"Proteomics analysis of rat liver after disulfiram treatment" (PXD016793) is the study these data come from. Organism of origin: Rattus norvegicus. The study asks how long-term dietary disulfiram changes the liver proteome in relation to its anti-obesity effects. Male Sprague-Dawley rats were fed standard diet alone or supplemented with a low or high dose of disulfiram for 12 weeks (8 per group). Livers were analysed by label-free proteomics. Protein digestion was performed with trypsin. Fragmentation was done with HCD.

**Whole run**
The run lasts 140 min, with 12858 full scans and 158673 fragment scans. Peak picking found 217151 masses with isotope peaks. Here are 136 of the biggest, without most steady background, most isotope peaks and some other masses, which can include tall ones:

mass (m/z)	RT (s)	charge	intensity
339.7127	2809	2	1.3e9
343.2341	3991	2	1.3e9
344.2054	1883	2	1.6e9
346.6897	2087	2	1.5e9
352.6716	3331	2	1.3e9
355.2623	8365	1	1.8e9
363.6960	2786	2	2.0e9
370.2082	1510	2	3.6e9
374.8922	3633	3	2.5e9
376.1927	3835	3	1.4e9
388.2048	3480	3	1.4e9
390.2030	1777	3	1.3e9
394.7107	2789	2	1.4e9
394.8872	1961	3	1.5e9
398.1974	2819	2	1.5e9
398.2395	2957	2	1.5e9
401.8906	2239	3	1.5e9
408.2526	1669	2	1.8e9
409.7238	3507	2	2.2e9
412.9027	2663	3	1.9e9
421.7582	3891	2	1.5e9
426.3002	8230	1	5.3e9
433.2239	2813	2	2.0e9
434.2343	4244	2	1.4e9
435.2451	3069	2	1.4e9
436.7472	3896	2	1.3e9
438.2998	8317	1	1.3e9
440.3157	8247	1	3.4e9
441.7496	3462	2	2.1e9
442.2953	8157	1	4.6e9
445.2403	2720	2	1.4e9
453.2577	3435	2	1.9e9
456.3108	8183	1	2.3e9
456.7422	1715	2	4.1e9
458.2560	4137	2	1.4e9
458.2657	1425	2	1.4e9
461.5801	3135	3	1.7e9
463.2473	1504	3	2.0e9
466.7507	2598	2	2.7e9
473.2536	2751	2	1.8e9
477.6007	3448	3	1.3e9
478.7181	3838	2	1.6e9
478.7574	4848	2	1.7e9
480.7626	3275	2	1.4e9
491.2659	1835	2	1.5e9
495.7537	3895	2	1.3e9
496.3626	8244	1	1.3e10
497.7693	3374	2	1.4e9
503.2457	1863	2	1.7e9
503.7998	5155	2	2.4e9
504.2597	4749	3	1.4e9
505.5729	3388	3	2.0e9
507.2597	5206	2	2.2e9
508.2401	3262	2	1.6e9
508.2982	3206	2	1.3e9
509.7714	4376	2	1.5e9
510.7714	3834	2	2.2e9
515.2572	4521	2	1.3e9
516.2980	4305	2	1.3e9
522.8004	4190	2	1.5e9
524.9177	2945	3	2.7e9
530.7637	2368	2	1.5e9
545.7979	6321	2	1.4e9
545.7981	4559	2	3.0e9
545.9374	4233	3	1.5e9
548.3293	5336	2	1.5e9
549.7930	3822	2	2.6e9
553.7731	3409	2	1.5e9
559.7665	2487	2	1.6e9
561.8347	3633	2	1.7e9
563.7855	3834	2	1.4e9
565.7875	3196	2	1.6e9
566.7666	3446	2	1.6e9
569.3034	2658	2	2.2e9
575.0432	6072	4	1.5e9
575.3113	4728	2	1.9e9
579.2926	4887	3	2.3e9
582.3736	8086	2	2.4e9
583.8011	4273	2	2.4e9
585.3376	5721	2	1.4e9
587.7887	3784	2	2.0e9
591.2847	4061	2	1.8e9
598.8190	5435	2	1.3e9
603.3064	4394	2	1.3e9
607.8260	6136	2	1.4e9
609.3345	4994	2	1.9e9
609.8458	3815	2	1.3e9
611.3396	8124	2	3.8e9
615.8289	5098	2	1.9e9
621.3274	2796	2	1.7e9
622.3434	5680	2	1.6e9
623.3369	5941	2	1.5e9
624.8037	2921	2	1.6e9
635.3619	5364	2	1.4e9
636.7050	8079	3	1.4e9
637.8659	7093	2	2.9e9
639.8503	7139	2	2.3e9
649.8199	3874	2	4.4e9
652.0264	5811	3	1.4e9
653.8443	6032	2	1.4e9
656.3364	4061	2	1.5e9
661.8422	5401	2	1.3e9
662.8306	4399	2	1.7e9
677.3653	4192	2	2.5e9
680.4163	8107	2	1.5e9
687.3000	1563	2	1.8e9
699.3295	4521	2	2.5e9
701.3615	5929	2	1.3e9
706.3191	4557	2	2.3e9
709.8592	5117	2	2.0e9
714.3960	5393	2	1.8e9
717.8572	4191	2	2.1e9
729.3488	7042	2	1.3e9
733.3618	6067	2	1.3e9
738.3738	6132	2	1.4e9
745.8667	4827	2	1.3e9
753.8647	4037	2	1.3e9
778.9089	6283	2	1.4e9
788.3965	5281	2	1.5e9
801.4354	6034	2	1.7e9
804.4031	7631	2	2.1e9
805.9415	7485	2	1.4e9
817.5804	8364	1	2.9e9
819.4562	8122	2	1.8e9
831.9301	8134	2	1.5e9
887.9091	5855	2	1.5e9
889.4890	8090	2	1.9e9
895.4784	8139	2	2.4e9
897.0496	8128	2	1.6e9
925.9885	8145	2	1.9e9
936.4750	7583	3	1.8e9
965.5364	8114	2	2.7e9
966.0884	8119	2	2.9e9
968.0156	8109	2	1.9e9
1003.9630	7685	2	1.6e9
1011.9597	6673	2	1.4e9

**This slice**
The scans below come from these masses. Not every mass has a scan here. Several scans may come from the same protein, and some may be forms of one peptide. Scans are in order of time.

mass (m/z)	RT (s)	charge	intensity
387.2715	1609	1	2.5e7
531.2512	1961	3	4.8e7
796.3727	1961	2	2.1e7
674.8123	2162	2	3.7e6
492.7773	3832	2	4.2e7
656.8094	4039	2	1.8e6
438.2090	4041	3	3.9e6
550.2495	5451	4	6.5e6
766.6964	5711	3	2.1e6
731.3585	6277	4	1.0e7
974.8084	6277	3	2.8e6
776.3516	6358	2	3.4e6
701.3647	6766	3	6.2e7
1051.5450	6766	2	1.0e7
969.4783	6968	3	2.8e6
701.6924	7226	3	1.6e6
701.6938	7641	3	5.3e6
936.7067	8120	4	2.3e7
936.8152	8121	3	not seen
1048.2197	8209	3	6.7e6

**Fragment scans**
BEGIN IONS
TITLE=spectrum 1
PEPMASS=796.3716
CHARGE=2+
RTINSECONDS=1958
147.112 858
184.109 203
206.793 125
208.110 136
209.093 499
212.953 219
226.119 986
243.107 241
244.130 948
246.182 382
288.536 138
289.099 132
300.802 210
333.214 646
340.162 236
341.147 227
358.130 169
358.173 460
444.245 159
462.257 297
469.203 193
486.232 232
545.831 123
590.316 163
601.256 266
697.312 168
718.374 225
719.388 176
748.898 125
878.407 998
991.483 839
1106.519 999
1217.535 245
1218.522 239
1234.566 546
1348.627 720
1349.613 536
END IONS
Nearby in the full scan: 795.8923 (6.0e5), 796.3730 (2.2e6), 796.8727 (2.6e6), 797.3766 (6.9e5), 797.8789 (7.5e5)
Peaks accounted for: y1 147.112 | b2-H2O 226.119 | internal NQ 243.107 | b2 244.130 | y2 246.182 | internal C[Carbamidomethyl]Q 289.099 | y3 333.214 | b3-H2O 340.162 | b3-NH3 341.147 | b3 358.173 | y4-H2O 444.245 | y4 462.257 | b4-NH3 469.203 | b4 486.232 | y5 590.316 | b5 601.256 | b6-NH3 697.312 | y6 718.374 | y7 878.407 | y8 991.483 | y9 1106.519 | y10 1234.566 | y11 1348.627
Suggested sequence: DKNQDLC[Carbamidomethyl]QQESVK
P(correct): 0.99

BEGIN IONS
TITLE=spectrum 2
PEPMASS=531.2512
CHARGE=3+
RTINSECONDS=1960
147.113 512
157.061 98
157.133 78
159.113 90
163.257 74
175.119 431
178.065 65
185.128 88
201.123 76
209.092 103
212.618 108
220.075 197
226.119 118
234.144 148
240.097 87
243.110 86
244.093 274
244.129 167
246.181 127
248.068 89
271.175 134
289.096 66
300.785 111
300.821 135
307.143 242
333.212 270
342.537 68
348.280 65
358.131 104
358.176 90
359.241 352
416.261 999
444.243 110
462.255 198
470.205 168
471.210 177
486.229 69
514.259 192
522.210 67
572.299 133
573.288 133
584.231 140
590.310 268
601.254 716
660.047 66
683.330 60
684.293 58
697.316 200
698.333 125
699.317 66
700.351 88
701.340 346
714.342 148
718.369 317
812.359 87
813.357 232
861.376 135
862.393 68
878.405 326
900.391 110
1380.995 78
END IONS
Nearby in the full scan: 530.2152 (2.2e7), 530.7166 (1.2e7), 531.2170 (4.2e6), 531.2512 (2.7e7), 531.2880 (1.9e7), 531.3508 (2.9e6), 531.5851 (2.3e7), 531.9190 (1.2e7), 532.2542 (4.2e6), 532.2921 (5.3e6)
Same neutral mass as scan 1, at another charge and at about the same time. Recurring here: that scan's b5, y1, y2, y3, y4, y5, y6 and y7.
Peaks accounted for: y1 147.113 | b2-H2O 226.119 | internal NQ 243.110 | internal QD 244.093 | b2 244.129 | y2 246.181 | internal C[Carbamidomethyl]Q 289.096 | y3 333.212 | b3 358.176 | y4-H2O 444.243 | y4 462.255 | b4 486.229 | y5-H2O 572.299 | y5-NH3 573.288 | b5-NH3 584.231 | y5 590.310 | b5 601.254 | b6-NH3 697.316 | y6-NH3 701.340 | b6 714.342 | y6 718.369 | y7-NH3 861.376 | y7 878.405
Suggested sequence: DKNQDLC[Carbamidomethyl]QQESVK
P(correct): 0.99

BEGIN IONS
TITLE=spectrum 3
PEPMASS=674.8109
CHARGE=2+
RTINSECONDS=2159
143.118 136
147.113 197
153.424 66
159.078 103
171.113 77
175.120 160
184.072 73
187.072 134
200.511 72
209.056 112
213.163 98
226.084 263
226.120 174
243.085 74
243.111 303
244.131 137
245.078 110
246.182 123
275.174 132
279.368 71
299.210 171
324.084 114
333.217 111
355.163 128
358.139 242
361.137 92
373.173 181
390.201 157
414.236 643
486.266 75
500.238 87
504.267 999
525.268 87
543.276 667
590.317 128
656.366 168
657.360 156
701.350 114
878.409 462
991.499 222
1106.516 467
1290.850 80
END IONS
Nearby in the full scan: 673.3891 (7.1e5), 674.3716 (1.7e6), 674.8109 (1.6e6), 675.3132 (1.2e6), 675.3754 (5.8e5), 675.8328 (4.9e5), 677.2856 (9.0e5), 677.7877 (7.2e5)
Relative to scan 1, the neutral mass is about 243.12 Da lighter. Shared peaks include that scan's y1, y2, y3, y5, y7, y8 and y9. Shifted by that mass: scan 1's b4 to 243.111 (b2 here), b5 to 358.139 (b3 here).
Peaks accounted for: y1 147.113 | b2-NH3 226.084 | b2 243.111 | y2 246.182 | y3 333.217 | b3 358.139 | y5 590.317 | y6-NH3 701.350 | y7 878.409 | y8 991.499 | y9 1106.516
Suggested sequence: NQDLC[Carbamidomethyl]QQESVK
P(correct): 0.99

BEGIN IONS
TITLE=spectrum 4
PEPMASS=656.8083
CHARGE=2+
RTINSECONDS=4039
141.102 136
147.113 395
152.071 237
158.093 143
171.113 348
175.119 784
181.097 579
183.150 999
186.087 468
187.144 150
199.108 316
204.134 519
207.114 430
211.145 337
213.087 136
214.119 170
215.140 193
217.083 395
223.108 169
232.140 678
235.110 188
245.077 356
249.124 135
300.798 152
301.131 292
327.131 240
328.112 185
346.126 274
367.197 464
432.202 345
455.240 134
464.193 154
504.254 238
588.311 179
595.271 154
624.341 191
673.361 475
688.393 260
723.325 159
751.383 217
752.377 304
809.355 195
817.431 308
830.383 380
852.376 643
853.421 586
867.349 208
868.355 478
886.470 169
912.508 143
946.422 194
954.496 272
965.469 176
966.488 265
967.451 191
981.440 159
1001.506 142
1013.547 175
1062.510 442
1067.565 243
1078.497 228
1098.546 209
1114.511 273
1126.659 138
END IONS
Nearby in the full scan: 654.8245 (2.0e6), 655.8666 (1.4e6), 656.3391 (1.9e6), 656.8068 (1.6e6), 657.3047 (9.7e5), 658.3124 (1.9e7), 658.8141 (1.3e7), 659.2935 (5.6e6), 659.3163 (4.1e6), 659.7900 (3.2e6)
Peaks accounted for: y1 147.113 | a2 171.113 | b2-H2O 181.097 | b2 199.108 | y2 204.134 | y3 367.197 | internal HYY 464.193 | y4 504.254 | b6 809.355 | y6 830.383 | b7 946.422 | y7 967.451 | y8 1114.511
Suggested sequence: PTFHYYHYGK
P(correct): 0.99

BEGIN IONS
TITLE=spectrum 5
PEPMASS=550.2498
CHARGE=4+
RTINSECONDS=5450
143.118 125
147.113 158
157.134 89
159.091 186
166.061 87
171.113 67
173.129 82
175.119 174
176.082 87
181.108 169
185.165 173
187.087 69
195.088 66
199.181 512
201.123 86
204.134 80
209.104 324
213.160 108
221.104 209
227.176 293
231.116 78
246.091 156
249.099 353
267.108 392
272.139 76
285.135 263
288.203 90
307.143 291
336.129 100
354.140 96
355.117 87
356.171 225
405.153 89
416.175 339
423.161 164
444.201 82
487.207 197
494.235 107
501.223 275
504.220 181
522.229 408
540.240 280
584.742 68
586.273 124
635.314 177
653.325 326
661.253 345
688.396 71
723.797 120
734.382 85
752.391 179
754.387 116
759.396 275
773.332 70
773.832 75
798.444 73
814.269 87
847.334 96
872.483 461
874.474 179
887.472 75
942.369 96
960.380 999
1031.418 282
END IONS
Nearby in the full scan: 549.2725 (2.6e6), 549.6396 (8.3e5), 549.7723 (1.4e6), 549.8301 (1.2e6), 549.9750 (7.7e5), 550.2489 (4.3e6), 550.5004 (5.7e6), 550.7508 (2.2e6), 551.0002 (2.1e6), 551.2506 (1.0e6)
Peaks accounted for: y1 147.113 | imm W 159.091 | internal HA-CO 181.108 | internal VL-CO 185.165 | internal GH 195.088 | internal HA 209.104 | internal VL 213.160 | internal VM 231.116 | b2-H2O 249.099 | b2 267.108 | internal FH 285.135 | y2 307.143 | b3-H2O 336.129 | b3 354.140 | internal C[Carbamidomethyl]GH 355.117 | internal FHA 356.171 | internal MFH 416.175 | b4-H2O 423.161 | y3 444.201 | y4 501.223 | b5-H2O 522.229 | b5 540.240 | y9++ 584.742 | b6-H2O 635.314 | b6 653.325 | y5 661.253 | y11++ 723.797 | b7-H2O 734.382 | b7 752.391 | y12++ 773.332 | y12++ 13C 773.832 | y6 847.334 | y7 960.380 | y8 1031.418
Suggested sequence: EHSSVLVMFHAP[Oxidation]WC[Carbamidomethyl]GHC[Carbamidomethyl]K
P(correct): 0.60
Also possible: EHSSVLVMFHAPW[Oxidation]C[Carbamidomethyl]GHC[Carbamidomethyl]K - 0.30; EHSSVLVM[Oxidation]FHAPWC[Carbamidomethyl]GHC[Carbamidomethyl]K - 0.10

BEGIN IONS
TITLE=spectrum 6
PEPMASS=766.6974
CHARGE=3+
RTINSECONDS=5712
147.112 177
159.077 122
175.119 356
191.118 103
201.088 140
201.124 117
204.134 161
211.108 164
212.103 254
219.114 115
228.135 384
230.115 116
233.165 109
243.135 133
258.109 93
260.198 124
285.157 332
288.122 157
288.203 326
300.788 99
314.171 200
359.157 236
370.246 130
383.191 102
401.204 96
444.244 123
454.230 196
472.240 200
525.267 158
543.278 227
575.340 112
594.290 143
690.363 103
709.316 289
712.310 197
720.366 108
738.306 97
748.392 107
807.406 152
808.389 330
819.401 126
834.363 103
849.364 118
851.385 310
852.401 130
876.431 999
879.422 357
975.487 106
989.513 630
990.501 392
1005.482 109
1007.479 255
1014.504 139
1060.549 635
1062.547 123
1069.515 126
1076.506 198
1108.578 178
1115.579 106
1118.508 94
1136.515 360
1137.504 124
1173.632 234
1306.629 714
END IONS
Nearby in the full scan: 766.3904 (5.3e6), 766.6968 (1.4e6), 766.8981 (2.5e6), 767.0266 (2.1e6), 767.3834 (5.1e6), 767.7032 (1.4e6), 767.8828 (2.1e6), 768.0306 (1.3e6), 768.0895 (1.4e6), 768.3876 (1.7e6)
Peaks accounted for: y1 175.119 | y5 712.310 | y13++ 834.363 | y6 849.364 | y17-H2O++ 1076.506
Suggested sequence: KIELFHYQDGAFHMQYDR
P(correct): 0.60
Apparently also in the isolation window: AADHVEDLPGALSTLSDLHAHK [z=3] - y1 147.112 | b3 258.109 | b7 738.306 | y7 807.406 | b8 851.385 | y10 1108.578

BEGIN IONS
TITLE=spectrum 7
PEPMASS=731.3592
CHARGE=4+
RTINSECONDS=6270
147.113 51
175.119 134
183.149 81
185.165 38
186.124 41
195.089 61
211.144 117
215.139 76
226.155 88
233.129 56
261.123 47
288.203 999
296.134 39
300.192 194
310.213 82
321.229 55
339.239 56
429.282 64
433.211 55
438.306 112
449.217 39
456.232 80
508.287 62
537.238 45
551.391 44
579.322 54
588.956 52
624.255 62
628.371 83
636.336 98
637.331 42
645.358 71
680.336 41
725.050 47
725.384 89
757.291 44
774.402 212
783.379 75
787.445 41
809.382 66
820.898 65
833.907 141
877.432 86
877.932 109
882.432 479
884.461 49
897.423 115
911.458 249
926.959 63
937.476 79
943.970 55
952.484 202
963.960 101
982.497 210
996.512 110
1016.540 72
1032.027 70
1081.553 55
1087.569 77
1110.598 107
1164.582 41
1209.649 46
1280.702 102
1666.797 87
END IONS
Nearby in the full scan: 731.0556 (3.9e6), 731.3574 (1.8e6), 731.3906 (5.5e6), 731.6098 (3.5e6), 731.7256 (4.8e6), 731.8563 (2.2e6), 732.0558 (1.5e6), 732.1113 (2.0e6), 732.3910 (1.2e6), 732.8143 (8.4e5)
Peaks accounted for: y1 175.119 | b2 195.089 | b3 296.134 | b9++ 449.217 | b5 508.287 | b6 579.322 | b7 636.336 | y5 680.336 | b8 783.379 | y6 809.382 | y13++ 833.907 | y14++ 882.432 | b9 897.423 | y7 937.476 | y15++ 963.960 | b10 996.512 | y9 1164.582 | y13 1666.797
Suggested sequence: GHTVLAGM[Oxidation]NVYPPEFENIKEEYNVR
P(correct): 0.99
Apparently also in the isolation window: KPLVLC[Carbamidomethyl]GDLNVAHEEIDLR [z=3] - b2 226.155 | y2 288.203 | b3 339.239 | b4 438.306 | b5 551.391 | y5 645.358 | y6 774.402 | y7 911.458 | y8 982.497 | b10 1110.598 | b12 1280.702

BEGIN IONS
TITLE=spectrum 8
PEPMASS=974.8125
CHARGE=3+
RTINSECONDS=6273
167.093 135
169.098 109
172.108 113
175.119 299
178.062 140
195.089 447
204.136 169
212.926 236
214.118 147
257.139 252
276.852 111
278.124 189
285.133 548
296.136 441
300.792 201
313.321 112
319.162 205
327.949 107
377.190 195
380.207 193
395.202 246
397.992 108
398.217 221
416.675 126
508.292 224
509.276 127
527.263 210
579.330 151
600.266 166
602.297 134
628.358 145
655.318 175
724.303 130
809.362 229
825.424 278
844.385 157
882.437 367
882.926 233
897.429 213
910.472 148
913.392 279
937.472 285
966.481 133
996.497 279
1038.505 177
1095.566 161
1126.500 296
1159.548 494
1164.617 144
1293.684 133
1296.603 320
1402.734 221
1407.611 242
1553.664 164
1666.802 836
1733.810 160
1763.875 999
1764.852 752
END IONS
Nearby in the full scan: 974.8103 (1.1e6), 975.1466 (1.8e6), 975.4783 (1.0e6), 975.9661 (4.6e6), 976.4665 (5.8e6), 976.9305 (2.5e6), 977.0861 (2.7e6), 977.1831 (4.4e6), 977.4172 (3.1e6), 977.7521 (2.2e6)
The same neutral mass as scan 7, at another charge and at about the same time. Recurring here: scan 7's b5, b6, b9, b10, y1, y7, y13 and y14++.
Peaks accounted for: a2 167.093 | y1 175.119 | b2 195.089 | internal NV 214.118 | b3-H2O 278.124 | b3 296.136 | b4-H2O 377.190 | b4 395.202 | b5 508.292 | b6 579.330 | internal PPEFE 600.266 | y14++ 882.437 | b9 897.429 | y7 937.472 | b10 996.497 | b11-CH4SO 1095.566 | b11 1159.548 | y9 1164.617 | y13 1666.802 | y14 1763.875
Suggested sequence: GHTVLAGM[Oxidation]NVYPPEFENIKEEYNVR
P(correct): 0.99

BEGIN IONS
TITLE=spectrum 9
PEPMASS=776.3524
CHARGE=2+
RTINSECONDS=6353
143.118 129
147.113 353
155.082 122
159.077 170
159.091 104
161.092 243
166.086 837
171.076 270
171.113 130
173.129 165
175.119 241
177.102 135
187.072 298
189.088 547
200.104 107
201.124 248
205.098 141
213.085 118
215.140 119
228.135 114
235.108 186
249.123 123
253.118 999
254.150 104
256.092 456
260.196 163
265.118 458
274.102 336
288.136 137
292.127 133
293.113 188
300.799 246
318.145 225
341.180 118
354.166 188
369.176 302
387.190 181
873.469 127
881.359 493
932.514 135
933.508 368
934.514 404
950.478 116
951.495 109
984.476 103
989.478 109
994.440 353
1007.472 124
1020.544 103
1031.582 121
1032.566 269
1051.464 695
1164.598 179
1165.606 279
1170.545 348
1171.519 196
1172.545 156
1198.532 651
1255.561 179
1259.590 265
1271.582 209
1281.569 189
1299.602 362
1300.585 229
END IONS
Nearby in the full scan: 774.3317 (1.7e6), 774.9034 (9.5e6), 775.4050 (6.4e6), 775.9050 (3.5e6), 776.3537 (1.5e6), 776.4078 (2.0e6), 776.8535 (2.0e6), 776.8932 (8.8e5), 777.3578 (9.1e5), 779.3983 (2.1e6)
Peaks accounted for: y1 166.086 | y2-H2O 235.108 | y2 253.118 | a2 265.118 | b2 293.113 | y3 354.166 | b7 881.359 | b8 994.440 | b9 1051.464 | a10 1170.545 | y10 1172.545 | b10 1198.532 | y11 1259.590 | a11 1271.582 | b11-H2O 1281.569 | b11 1299.602
Suggested sequence: YESDRTELGFTSF
P(correct): 0.99

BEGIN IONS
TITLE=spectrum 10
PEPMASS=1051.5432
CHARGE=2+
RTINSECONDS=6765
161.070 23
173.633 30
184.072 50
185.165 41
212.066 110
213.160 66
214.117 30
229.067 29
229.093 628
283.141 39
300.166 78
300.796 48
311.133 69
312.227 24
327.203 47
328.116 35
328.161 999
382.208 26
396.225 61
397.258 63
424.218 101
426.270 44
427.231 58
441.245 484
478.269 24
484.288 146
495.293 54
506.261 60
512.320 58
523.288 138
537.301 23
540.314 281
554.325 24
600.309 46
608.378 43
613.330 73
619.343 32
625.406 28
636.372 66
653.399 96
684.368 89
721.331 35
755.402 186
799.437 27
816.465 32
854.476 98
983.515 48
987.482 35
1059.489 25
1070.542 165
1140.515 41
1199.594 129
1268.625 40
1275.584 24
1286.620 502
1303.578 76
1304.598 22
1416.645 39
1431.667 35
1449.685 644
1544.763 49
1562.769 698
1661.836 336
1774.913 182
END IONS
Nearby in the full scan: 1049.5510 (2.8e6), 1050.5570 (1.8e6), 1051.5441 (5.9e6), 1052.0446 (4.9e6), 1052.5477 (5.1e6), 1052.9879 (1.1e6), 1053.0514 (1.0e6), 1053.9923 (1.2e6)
Peaks accounted for: internal VL-CO 185.165 | b2-NH3 212.066 | internal VL 213.160 | internal NV 214.117 | b2 229.093 | a3 300.166 | b3-NH3 311.133 | internal VLV 312.227 | internal NVL 327.203 | b3 328.161 | y3 397.258 | b4-NH3 424.218 | internal NVLV 426.270 | b4 441.245 | y4 484.288 | a5 512.320 | b5-NH3 523.288 | b5 540.314 | y5 613.330 | a6 625.406 | b6-NH3 636.372 | b6 653.399 | y6 684.368 | y7 755.402 | b7-NH3 799.437 | b7 816.465 | y8 854.476 | y9 983.515 | y10 1070.542 | y11 1199.594 | y12 1286.620 | y13-H2O 1431.667 | y13 1449.685 | y14-H2O 1544.763 | y14 1562.769 | y15 1661.836 | y16 1774.913
Suggested sequence: NNVLVLYSESEVAAESHLK
P(correct): 0.99

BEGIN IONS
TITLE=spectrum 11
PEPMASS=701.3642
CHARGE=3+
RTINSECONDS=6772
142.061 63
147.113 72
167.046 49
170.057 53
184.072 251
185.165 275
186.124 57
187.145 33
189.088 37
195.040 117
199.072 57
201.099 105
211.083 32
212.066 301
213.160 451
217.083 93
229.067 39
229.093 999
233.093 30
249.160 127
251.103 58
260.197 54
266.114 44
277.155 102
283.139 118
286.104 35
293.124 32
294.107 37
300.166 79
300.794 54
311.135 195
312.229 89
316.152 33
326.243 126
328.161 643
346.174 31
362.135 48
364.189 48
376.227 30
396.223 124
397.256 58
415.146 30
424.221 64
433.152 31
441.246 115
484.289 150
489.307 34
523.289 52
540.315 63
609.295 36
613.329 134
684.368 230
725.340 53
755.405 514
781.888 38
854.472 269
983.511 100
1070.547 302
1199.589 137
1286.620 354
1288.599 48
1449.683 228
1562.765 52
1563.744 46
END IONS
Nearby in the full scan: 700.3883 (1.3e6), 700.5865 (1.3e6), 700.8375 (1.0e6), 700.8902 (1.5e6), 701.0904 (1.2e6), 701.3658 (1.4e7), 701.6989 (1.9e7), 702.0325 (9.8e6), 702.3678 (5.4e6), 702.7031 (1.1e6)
The same neutral mass as scan 10, in a different charge state and at about the same time. Shared peaks include scan 10's y7, y8, y9, y10, y11, y12, y13 and y14.
Peaks accounted for: y1 147.113 | internal VL-CO 185.165 | internal SE-CO 189.088 | internal SE-H2O 199.072 | a2 201.099 | b2-H2O 211.083 | b2-NH3 212.066 | internal VL 213.160 | internal SE 217.083 | b2 229.093 | internal YS-H2O 233.093 | internal LY-CO 249.160 | internal YS 251.103 | y2 260.197 | internal LY 277.155 | a3 300.166 | b3-NH3 311.135 | internal VLV 312.229 | internal SEV 316.152 | internal LVL 326.243 | b3 328.161 | internal LYS-H2O 346.174 | internal LYS 364.189 | y3 397.256 | b4-NH3 424.221 | b4 441.246 | y4 484.289 | internal LVLY 489.307 | b5-NH3 523.289 | b5 540.315 | y5 613.329 | y6 684.368 | y13++ 725.340 | y7 755.405 | y14++ 781.888 | y8 854.472 | y9 983.511 | y10 1070.547 | y11 1199.589 | y12 1286.620 | y13 1449.683 | y14 1562.765
Suggested sequence: NNVLVLYSESEVAAESHLK
P(correct): 0.99

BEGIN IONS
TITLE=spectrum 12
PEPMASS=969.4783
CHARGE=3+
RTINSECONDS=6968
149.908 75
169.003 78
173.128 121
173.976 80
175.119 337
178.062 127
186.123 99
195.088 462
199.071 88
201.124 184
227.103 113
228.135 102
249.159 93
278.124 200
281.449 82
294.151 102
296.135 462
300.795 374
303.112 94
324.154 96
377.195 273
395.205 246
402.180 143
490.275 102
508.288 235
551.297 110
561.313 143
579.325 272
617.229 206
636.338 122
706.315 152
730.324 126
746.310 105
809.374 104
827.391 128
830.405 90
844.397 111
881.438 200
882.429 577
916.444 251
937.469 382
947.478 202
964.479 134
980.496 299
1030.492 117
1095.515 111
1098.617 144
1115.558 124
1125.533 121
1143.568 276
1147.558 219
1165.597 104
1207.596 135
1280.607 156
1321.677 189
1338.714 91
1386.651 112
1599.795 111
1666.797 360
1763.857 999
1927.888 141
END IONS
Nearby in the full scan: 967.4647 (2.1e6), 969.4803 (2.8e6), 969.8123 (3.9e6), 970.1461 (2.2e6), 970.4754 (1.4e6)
Against scan 7, this peptide measures about 15.99 Da lighter. Recurring here: scan 7's b5, b6, b7, y1, y6, y7, y13 and y14++. Moved by the same mass: that scan's b9 to 881.438, b10 to 980.496.
Peaks accounted for: internal TV-CO 173.128 | y1 175.119 | b2 195.088 | internal TV 201.124 | internal PE 227.103 | internal NI 228.135 | b3-H2O 278.124 | b3 296.135 | internal GMN 303.112 | internal PPE 324.154 | b4-H2O 377.195 | b4 395.205 | internal GMNV 402.180 | b5-H2O 490.275 | b5 508.288 | y4 551.297 | b6-H2O 561.313 | b6 579.325 | b7 636.338 | y6 809.374 | b9 881.438 | y14++ 882.429 | y7 937.469 | b10 980.496 | a11 1115.558 | b11-H2O 1125.533 | b11 1143.568 | y9-NH3 1147.558 | y13 1666.797 | y14 1763.857
Suggested sequence: GHTVLAGMNVYPPEFENIKEEYNVR
P(correct): 0.99

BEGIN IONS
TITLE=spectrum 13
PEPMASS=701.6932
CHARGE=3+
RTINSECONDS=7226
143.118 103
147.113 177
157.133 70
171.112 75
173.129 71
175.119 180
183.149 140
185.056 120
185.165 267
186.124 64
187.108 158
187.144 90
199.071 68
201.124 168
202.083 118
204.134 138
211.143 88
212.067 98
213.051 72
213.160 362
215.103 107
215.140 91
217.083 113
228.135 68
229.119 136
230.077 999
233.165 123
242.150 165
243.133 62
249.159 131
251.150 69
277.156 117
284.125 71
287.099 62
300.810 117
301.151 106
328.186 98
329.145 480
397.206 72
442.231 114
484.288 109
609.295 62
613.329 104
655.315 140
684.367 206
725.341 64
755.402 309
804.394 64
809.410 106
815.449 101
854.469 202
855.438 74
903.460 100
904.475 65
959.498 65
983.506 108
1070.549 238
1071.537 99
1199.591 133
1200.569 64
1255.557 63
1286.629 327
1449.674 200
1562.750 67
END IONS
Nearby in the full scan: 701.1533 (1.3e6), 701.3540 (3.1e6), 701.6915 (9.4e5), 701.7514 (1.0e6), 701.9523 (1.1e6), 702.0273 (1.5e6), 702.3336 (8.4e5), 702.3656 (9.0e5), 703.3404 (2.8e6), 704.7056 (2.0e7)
Compared with scan 10, the neutral mass is about 0.99 Da heavier. The peaks in common include scan 10's y7, y8, y9, y10, y11, y12, y13 and y14. Shifted by that mass: that scan's b2 to 230.077, b3 to 329.145, b4 to 442.231.
Peaks accounted for: internal VA-CO 143.118 | y1 147.113 | internal VA 171.112 | internal VL-CO 185.165 | internal N[Deamidated]V-CO 187.108 | internal SE-H2O 199.071 | internal EV-CO 201.124 | a2 202.083 | b2-H2O 212.067 | b2-NH3 213.051 | internal VL 213.160 | internal N[Deamidated]V 215.103 | internal SE 217.083 | internal EV 229.119 | b2 230.077 | internal VAA 242.150 | internal LY-CO 249.159 | internal HL 251.150 | internal LY 277.156 | a3 301.151 | internal N[Deamidated]VL 328.186 | b3 329.145 | b4 442.231 | y4 484.288 | y5 613.329 | y6 684.367 | y13++ 725.341 | y7 755.402 | y8 854.469 | b8 904.475 | y9 983.506 | y10 1070.549 | y11 1199.591 | y12 1286.629 | y13 1449.674 | y14 1562.750
Suggested sequence: NN[Deamidated]VLVLYSESEVAAESHLK
P(correct): 0.55
Also possible: N[Deamidated]NVLVLYSESEVAAESHLK - 0.40

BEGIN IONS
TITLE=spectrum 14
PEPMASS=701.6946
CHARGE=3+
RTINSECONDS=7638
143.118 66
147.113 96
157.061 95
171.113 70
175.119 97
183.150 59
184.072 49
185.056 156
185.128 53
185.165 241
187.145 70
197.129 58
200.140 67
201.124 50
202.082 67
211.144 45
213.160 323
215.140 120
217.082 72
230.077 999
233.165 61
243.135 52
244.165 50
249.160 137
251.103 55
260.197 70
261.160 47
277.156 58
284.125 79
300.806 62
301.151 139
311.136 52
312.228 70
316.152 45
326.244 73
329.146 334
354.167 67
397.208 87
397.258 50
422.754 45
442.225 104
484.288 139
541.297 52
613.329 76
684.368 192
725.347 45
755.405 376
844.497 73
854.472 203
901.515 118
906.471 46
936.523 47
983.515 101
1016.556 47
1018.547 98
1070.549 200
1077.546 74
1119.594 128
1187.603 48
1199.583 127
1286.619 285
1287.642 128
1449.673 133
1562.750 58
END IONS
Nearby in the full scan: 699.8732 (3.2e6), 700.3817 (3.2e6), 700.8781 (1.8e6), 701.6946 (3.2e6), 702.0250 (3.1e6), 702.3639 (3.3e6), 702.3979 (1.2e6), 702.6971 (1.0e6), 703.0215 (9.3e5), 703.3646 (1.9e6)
Against scan 10, this peptide measures about 0.99 Da heavier. The peaks in common include that scan's y5, y6, y7, y8, y9, y10, y11 and y12. Shifted by that mass: scan 10's b2 to 230.077, b3 to 329.146, b4 to 442.225, b5 to 541.297.
Peaks accounted for: internal VA-CO 143.118 | y1 147.113 | internal VA 171.113 | internal VL-CO 185.165 | a2 202.082 | internal VL 213.160 | internal SE 217.082 | b2 230.077 | internal LY-CO 249.160 | internal YS 251.103 | y2 260.197 | internal LY 277.156 | a3 301.151 | b3-H2O 311.136 | internal VLV 312.228 | internal SEV 316.152 | internal LVL 326.244 | b3 329.146 | y3 397.258 | b4 442.225 | y4 484.288 | b5 541.297 | y5 613.329 | y6 684.368 | y13++ 725.347 | y7 755.405 | y8 854.472 | y9 983.515 | y10 1070.549 | y11 1199.583 | y12 1286.619
Suggested sequence: NN[Deamidated]VLVLYSESEVAAESHLK
P(correct): 0.60
Also possible: N[Deamidated]NVLVLYSESEVAAESHLK - 0.35

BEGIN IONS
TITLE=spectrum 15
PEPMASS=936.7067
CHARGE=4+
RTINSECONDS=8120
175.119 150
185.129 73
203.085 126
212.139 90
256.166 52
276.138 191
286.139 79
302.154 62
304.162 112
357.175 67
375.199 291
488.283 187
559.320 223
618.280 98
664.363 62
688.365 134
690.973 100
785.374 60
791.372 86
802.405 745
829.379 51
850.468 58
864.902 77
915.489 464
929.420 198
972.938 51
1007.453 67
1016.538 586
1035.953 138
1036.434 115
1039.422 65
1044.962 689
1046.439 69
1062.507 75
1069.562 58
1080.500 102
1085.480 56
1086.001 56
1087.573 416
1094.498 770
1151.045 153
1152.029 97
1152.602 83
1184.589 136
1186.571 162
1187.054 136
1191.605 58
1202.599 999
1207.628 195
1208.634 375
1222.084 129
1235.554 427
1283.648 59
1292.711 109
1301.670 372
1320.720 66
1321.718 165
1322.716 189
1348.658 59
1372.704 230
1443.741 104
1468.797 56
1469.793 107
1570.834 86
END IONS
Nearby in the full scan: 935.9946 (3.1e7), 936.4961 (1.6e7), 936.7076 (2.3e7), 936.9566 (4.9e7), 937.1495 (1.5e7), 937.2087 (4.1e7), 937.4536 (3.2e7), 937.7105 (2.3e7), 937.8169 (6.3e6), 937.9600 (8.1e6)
Peaks accounted for: y1 175.119 | internal LA 185.129 | b2-CH4SO 212.139 | internal LAA 256.166 | b2 276.138 | internal AVD 286.139 | y2 304.162 | internal INE 357.175 | y3 375.199 | y4 488.283 | y5 559.320 | b11++ 618.280 | y6 688.365 | y7-NH3 785.374 | b23+++ 791.372 | y7 802.405 | b15++ 829.379 | b16++ 864.902 | y8 915.489 | b17++ 929.420 | b18++ 972.938 | b9 1007.453 | y9 1016.538 | b20-H2O++ 1035.953 | b20++ 1044.962 | b31+++ 1062.507 | y10-H2O 1069.562 | y10 1087.573 | b21++ 1094.498 | b22++ 1151.045 | y11-H2O 1184.589 | y11 1202.599 | b24++ 1222.084 | b11 1235.554 | y12-H2O 1283.648 | y12 1301.670 | b12 1348.658 | y13 1372.704 | y14 1443.741
Suggested sequence: M[Oxidation]KPEFESAAEVLHGDAESSGVLAAVDATINEALAER
P(correct): 0.99

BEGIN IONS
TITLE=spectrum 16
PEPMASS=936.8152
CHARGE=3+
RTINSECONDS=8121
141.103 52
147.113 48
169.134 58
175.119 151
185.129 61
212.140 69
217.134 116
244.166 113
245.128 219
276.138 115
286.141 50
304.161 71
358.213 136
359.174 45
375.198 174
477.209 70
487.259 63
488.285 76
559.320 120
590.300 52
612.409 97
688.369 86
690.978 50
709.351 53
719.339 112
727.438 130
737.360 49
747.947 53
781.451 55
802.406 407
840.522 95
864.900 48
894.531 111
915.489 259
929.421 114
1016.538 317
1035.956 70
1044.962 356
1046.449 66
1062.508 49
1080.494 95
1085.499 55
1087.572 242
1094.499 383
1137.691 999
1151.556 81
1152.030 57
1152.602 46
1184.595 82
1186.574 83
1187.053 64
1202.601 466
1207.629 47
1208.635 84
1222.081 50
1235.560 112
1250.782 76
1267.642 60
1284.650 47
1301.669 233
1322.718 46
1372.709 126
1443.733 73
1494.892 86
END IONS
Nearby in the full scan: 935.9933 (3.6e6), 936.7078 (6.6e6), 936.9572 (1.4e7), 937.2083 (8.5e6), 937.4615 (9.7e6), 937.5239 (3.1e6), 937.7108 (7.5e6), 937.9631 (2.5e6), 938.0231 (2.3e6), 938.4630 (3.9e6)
Against scan 15, the neutral mass is about 935.37 Da lighter. Recurring here: that scan's y7, y8, y9, y10, y11, y12, y13 and y14.
Peaks accounted for: y1 175.119 | internal AVD 286.141 | y2 304.161 | y3 375.198 | y4 488.285 | y5 559.320 | y6 688.369 | y7 802.406 | y8 915.489 | y9 1016.538 | y10 1087.572 | y11-H2O 1184.595 | y11 1202.601 | y12-NH3 1284.650 | y12 1301.669 | y13 1372.709 | y14 1443.733
Suggested sequence: AEVLHGDAESSGVLAAVDATINEALAER
P(correct): 0.90

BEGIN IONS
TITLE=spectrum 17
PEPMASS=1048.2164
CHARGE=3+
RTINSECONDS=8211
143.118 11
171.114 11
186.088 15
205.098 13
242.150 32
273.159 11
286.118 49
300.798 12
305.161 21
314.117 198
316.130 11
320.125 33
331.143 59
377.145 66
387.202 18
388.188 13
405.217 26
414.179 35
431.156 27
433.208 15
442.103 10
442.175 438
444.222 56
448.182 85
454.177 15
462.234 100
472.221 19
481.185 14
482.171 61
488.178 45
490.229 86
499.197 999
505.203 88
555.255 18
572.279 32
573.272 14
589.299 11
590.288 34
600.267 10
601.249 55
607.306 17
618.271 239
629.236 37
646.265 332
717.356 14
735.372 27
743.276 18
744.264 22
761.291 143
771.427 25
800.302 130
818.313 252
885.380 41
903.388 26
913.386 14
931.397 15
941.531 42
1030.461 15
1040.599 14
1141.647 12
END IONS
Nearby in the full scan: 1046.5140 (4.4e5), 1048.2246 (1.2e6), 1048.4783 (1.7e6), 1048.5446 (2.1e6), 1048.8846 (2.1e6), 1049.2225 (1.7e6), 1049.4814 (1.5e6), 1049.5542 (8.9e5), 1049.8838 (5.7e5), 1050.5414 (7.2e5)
Peaks accounted for: y7 771.427 | y9 941.531 | y10 1040.599
Suggested sequence: AFALVSQAYTSIIADDFAAFVGLPVEEAVK
P(correct): 0.60

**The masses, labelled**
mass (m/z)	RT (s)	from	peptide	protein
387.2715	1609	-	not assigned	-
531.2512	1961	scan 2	DKNQDLC[Carbamidomethyl]QQESVK	Pdia5
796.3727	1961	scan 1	DKNQDLC[Carbamidomethyl]QQESVK	Pdia5
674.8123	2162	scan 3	NQDLC[Carbamidomethyl]QQESVK	Pdia5
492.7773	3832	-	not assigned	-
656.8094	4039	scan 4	PTFHYYHYGK	Pdia5
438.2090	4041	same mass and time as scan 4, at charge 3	PTFHYYHYGK	Pdia5
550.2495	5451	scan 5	EHSSVLVMFHAP[Oxidation]WC[Carbamidomethyl]GHC[Carbamidomethyl]K (site uncertain)	Pdia5
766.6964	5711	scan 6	KIELFHYQDGAFHMQYDR (uncertain)	Pdia5, if the peptide is right
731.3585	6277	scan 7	GHTVLAGM[Oxidation]NVYPPEFENIKEEYNVR	Pdia5
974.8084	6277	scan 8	GHTVLAGM[Oxidation]NVYPPEFENIKEEYNVR	Pdia5
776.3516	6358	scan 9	YESDRTELGFTSF	Pdia5
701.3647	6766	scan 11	NNVLVLYSESEVAAESHLK	Pdia5
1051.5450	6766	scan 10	NNVLVLYSESEVAAESHLK	Pdia5
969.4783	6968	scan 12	GHTVLAGMNVYPPEFENIKEEYNVR	Pdia5
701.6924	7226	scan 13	NN[Deamidated]VLVLYSESEVAAESHLK (site uncertain)	Pdia5
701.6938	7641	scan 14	NN[Deamidated]VLVLYSESEVAAESHLK (site uncertain)	Pdia5
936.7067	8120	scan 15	M[Oxidation]KPEFESAAEVLHGDAESSGVLAAVDATINEALAER	Pdia5
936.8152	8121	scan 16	AEVLHGDAESSGVLAAVDATINEALAER	Pdia5
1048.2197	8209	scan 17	AFALVSQAYTSIIADDFAAFVGLPVEEAVK (uncertain)	Cops8, if the peptide is right

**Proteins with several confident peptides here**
- Scans 1, 2, 3, 4, 5, 7, 8, 9, 10, 11, 12, 13, 14, 15 and 16: 9 peptides of Protein disulfide-isomerase A5 (Pdia5, Q5I0H9). These scans cover residues 45-63, 199-223, 290-307, 309-344, 457-469, 472-481 and 486-498 of its 517 residues. Scan 6 may belong here too.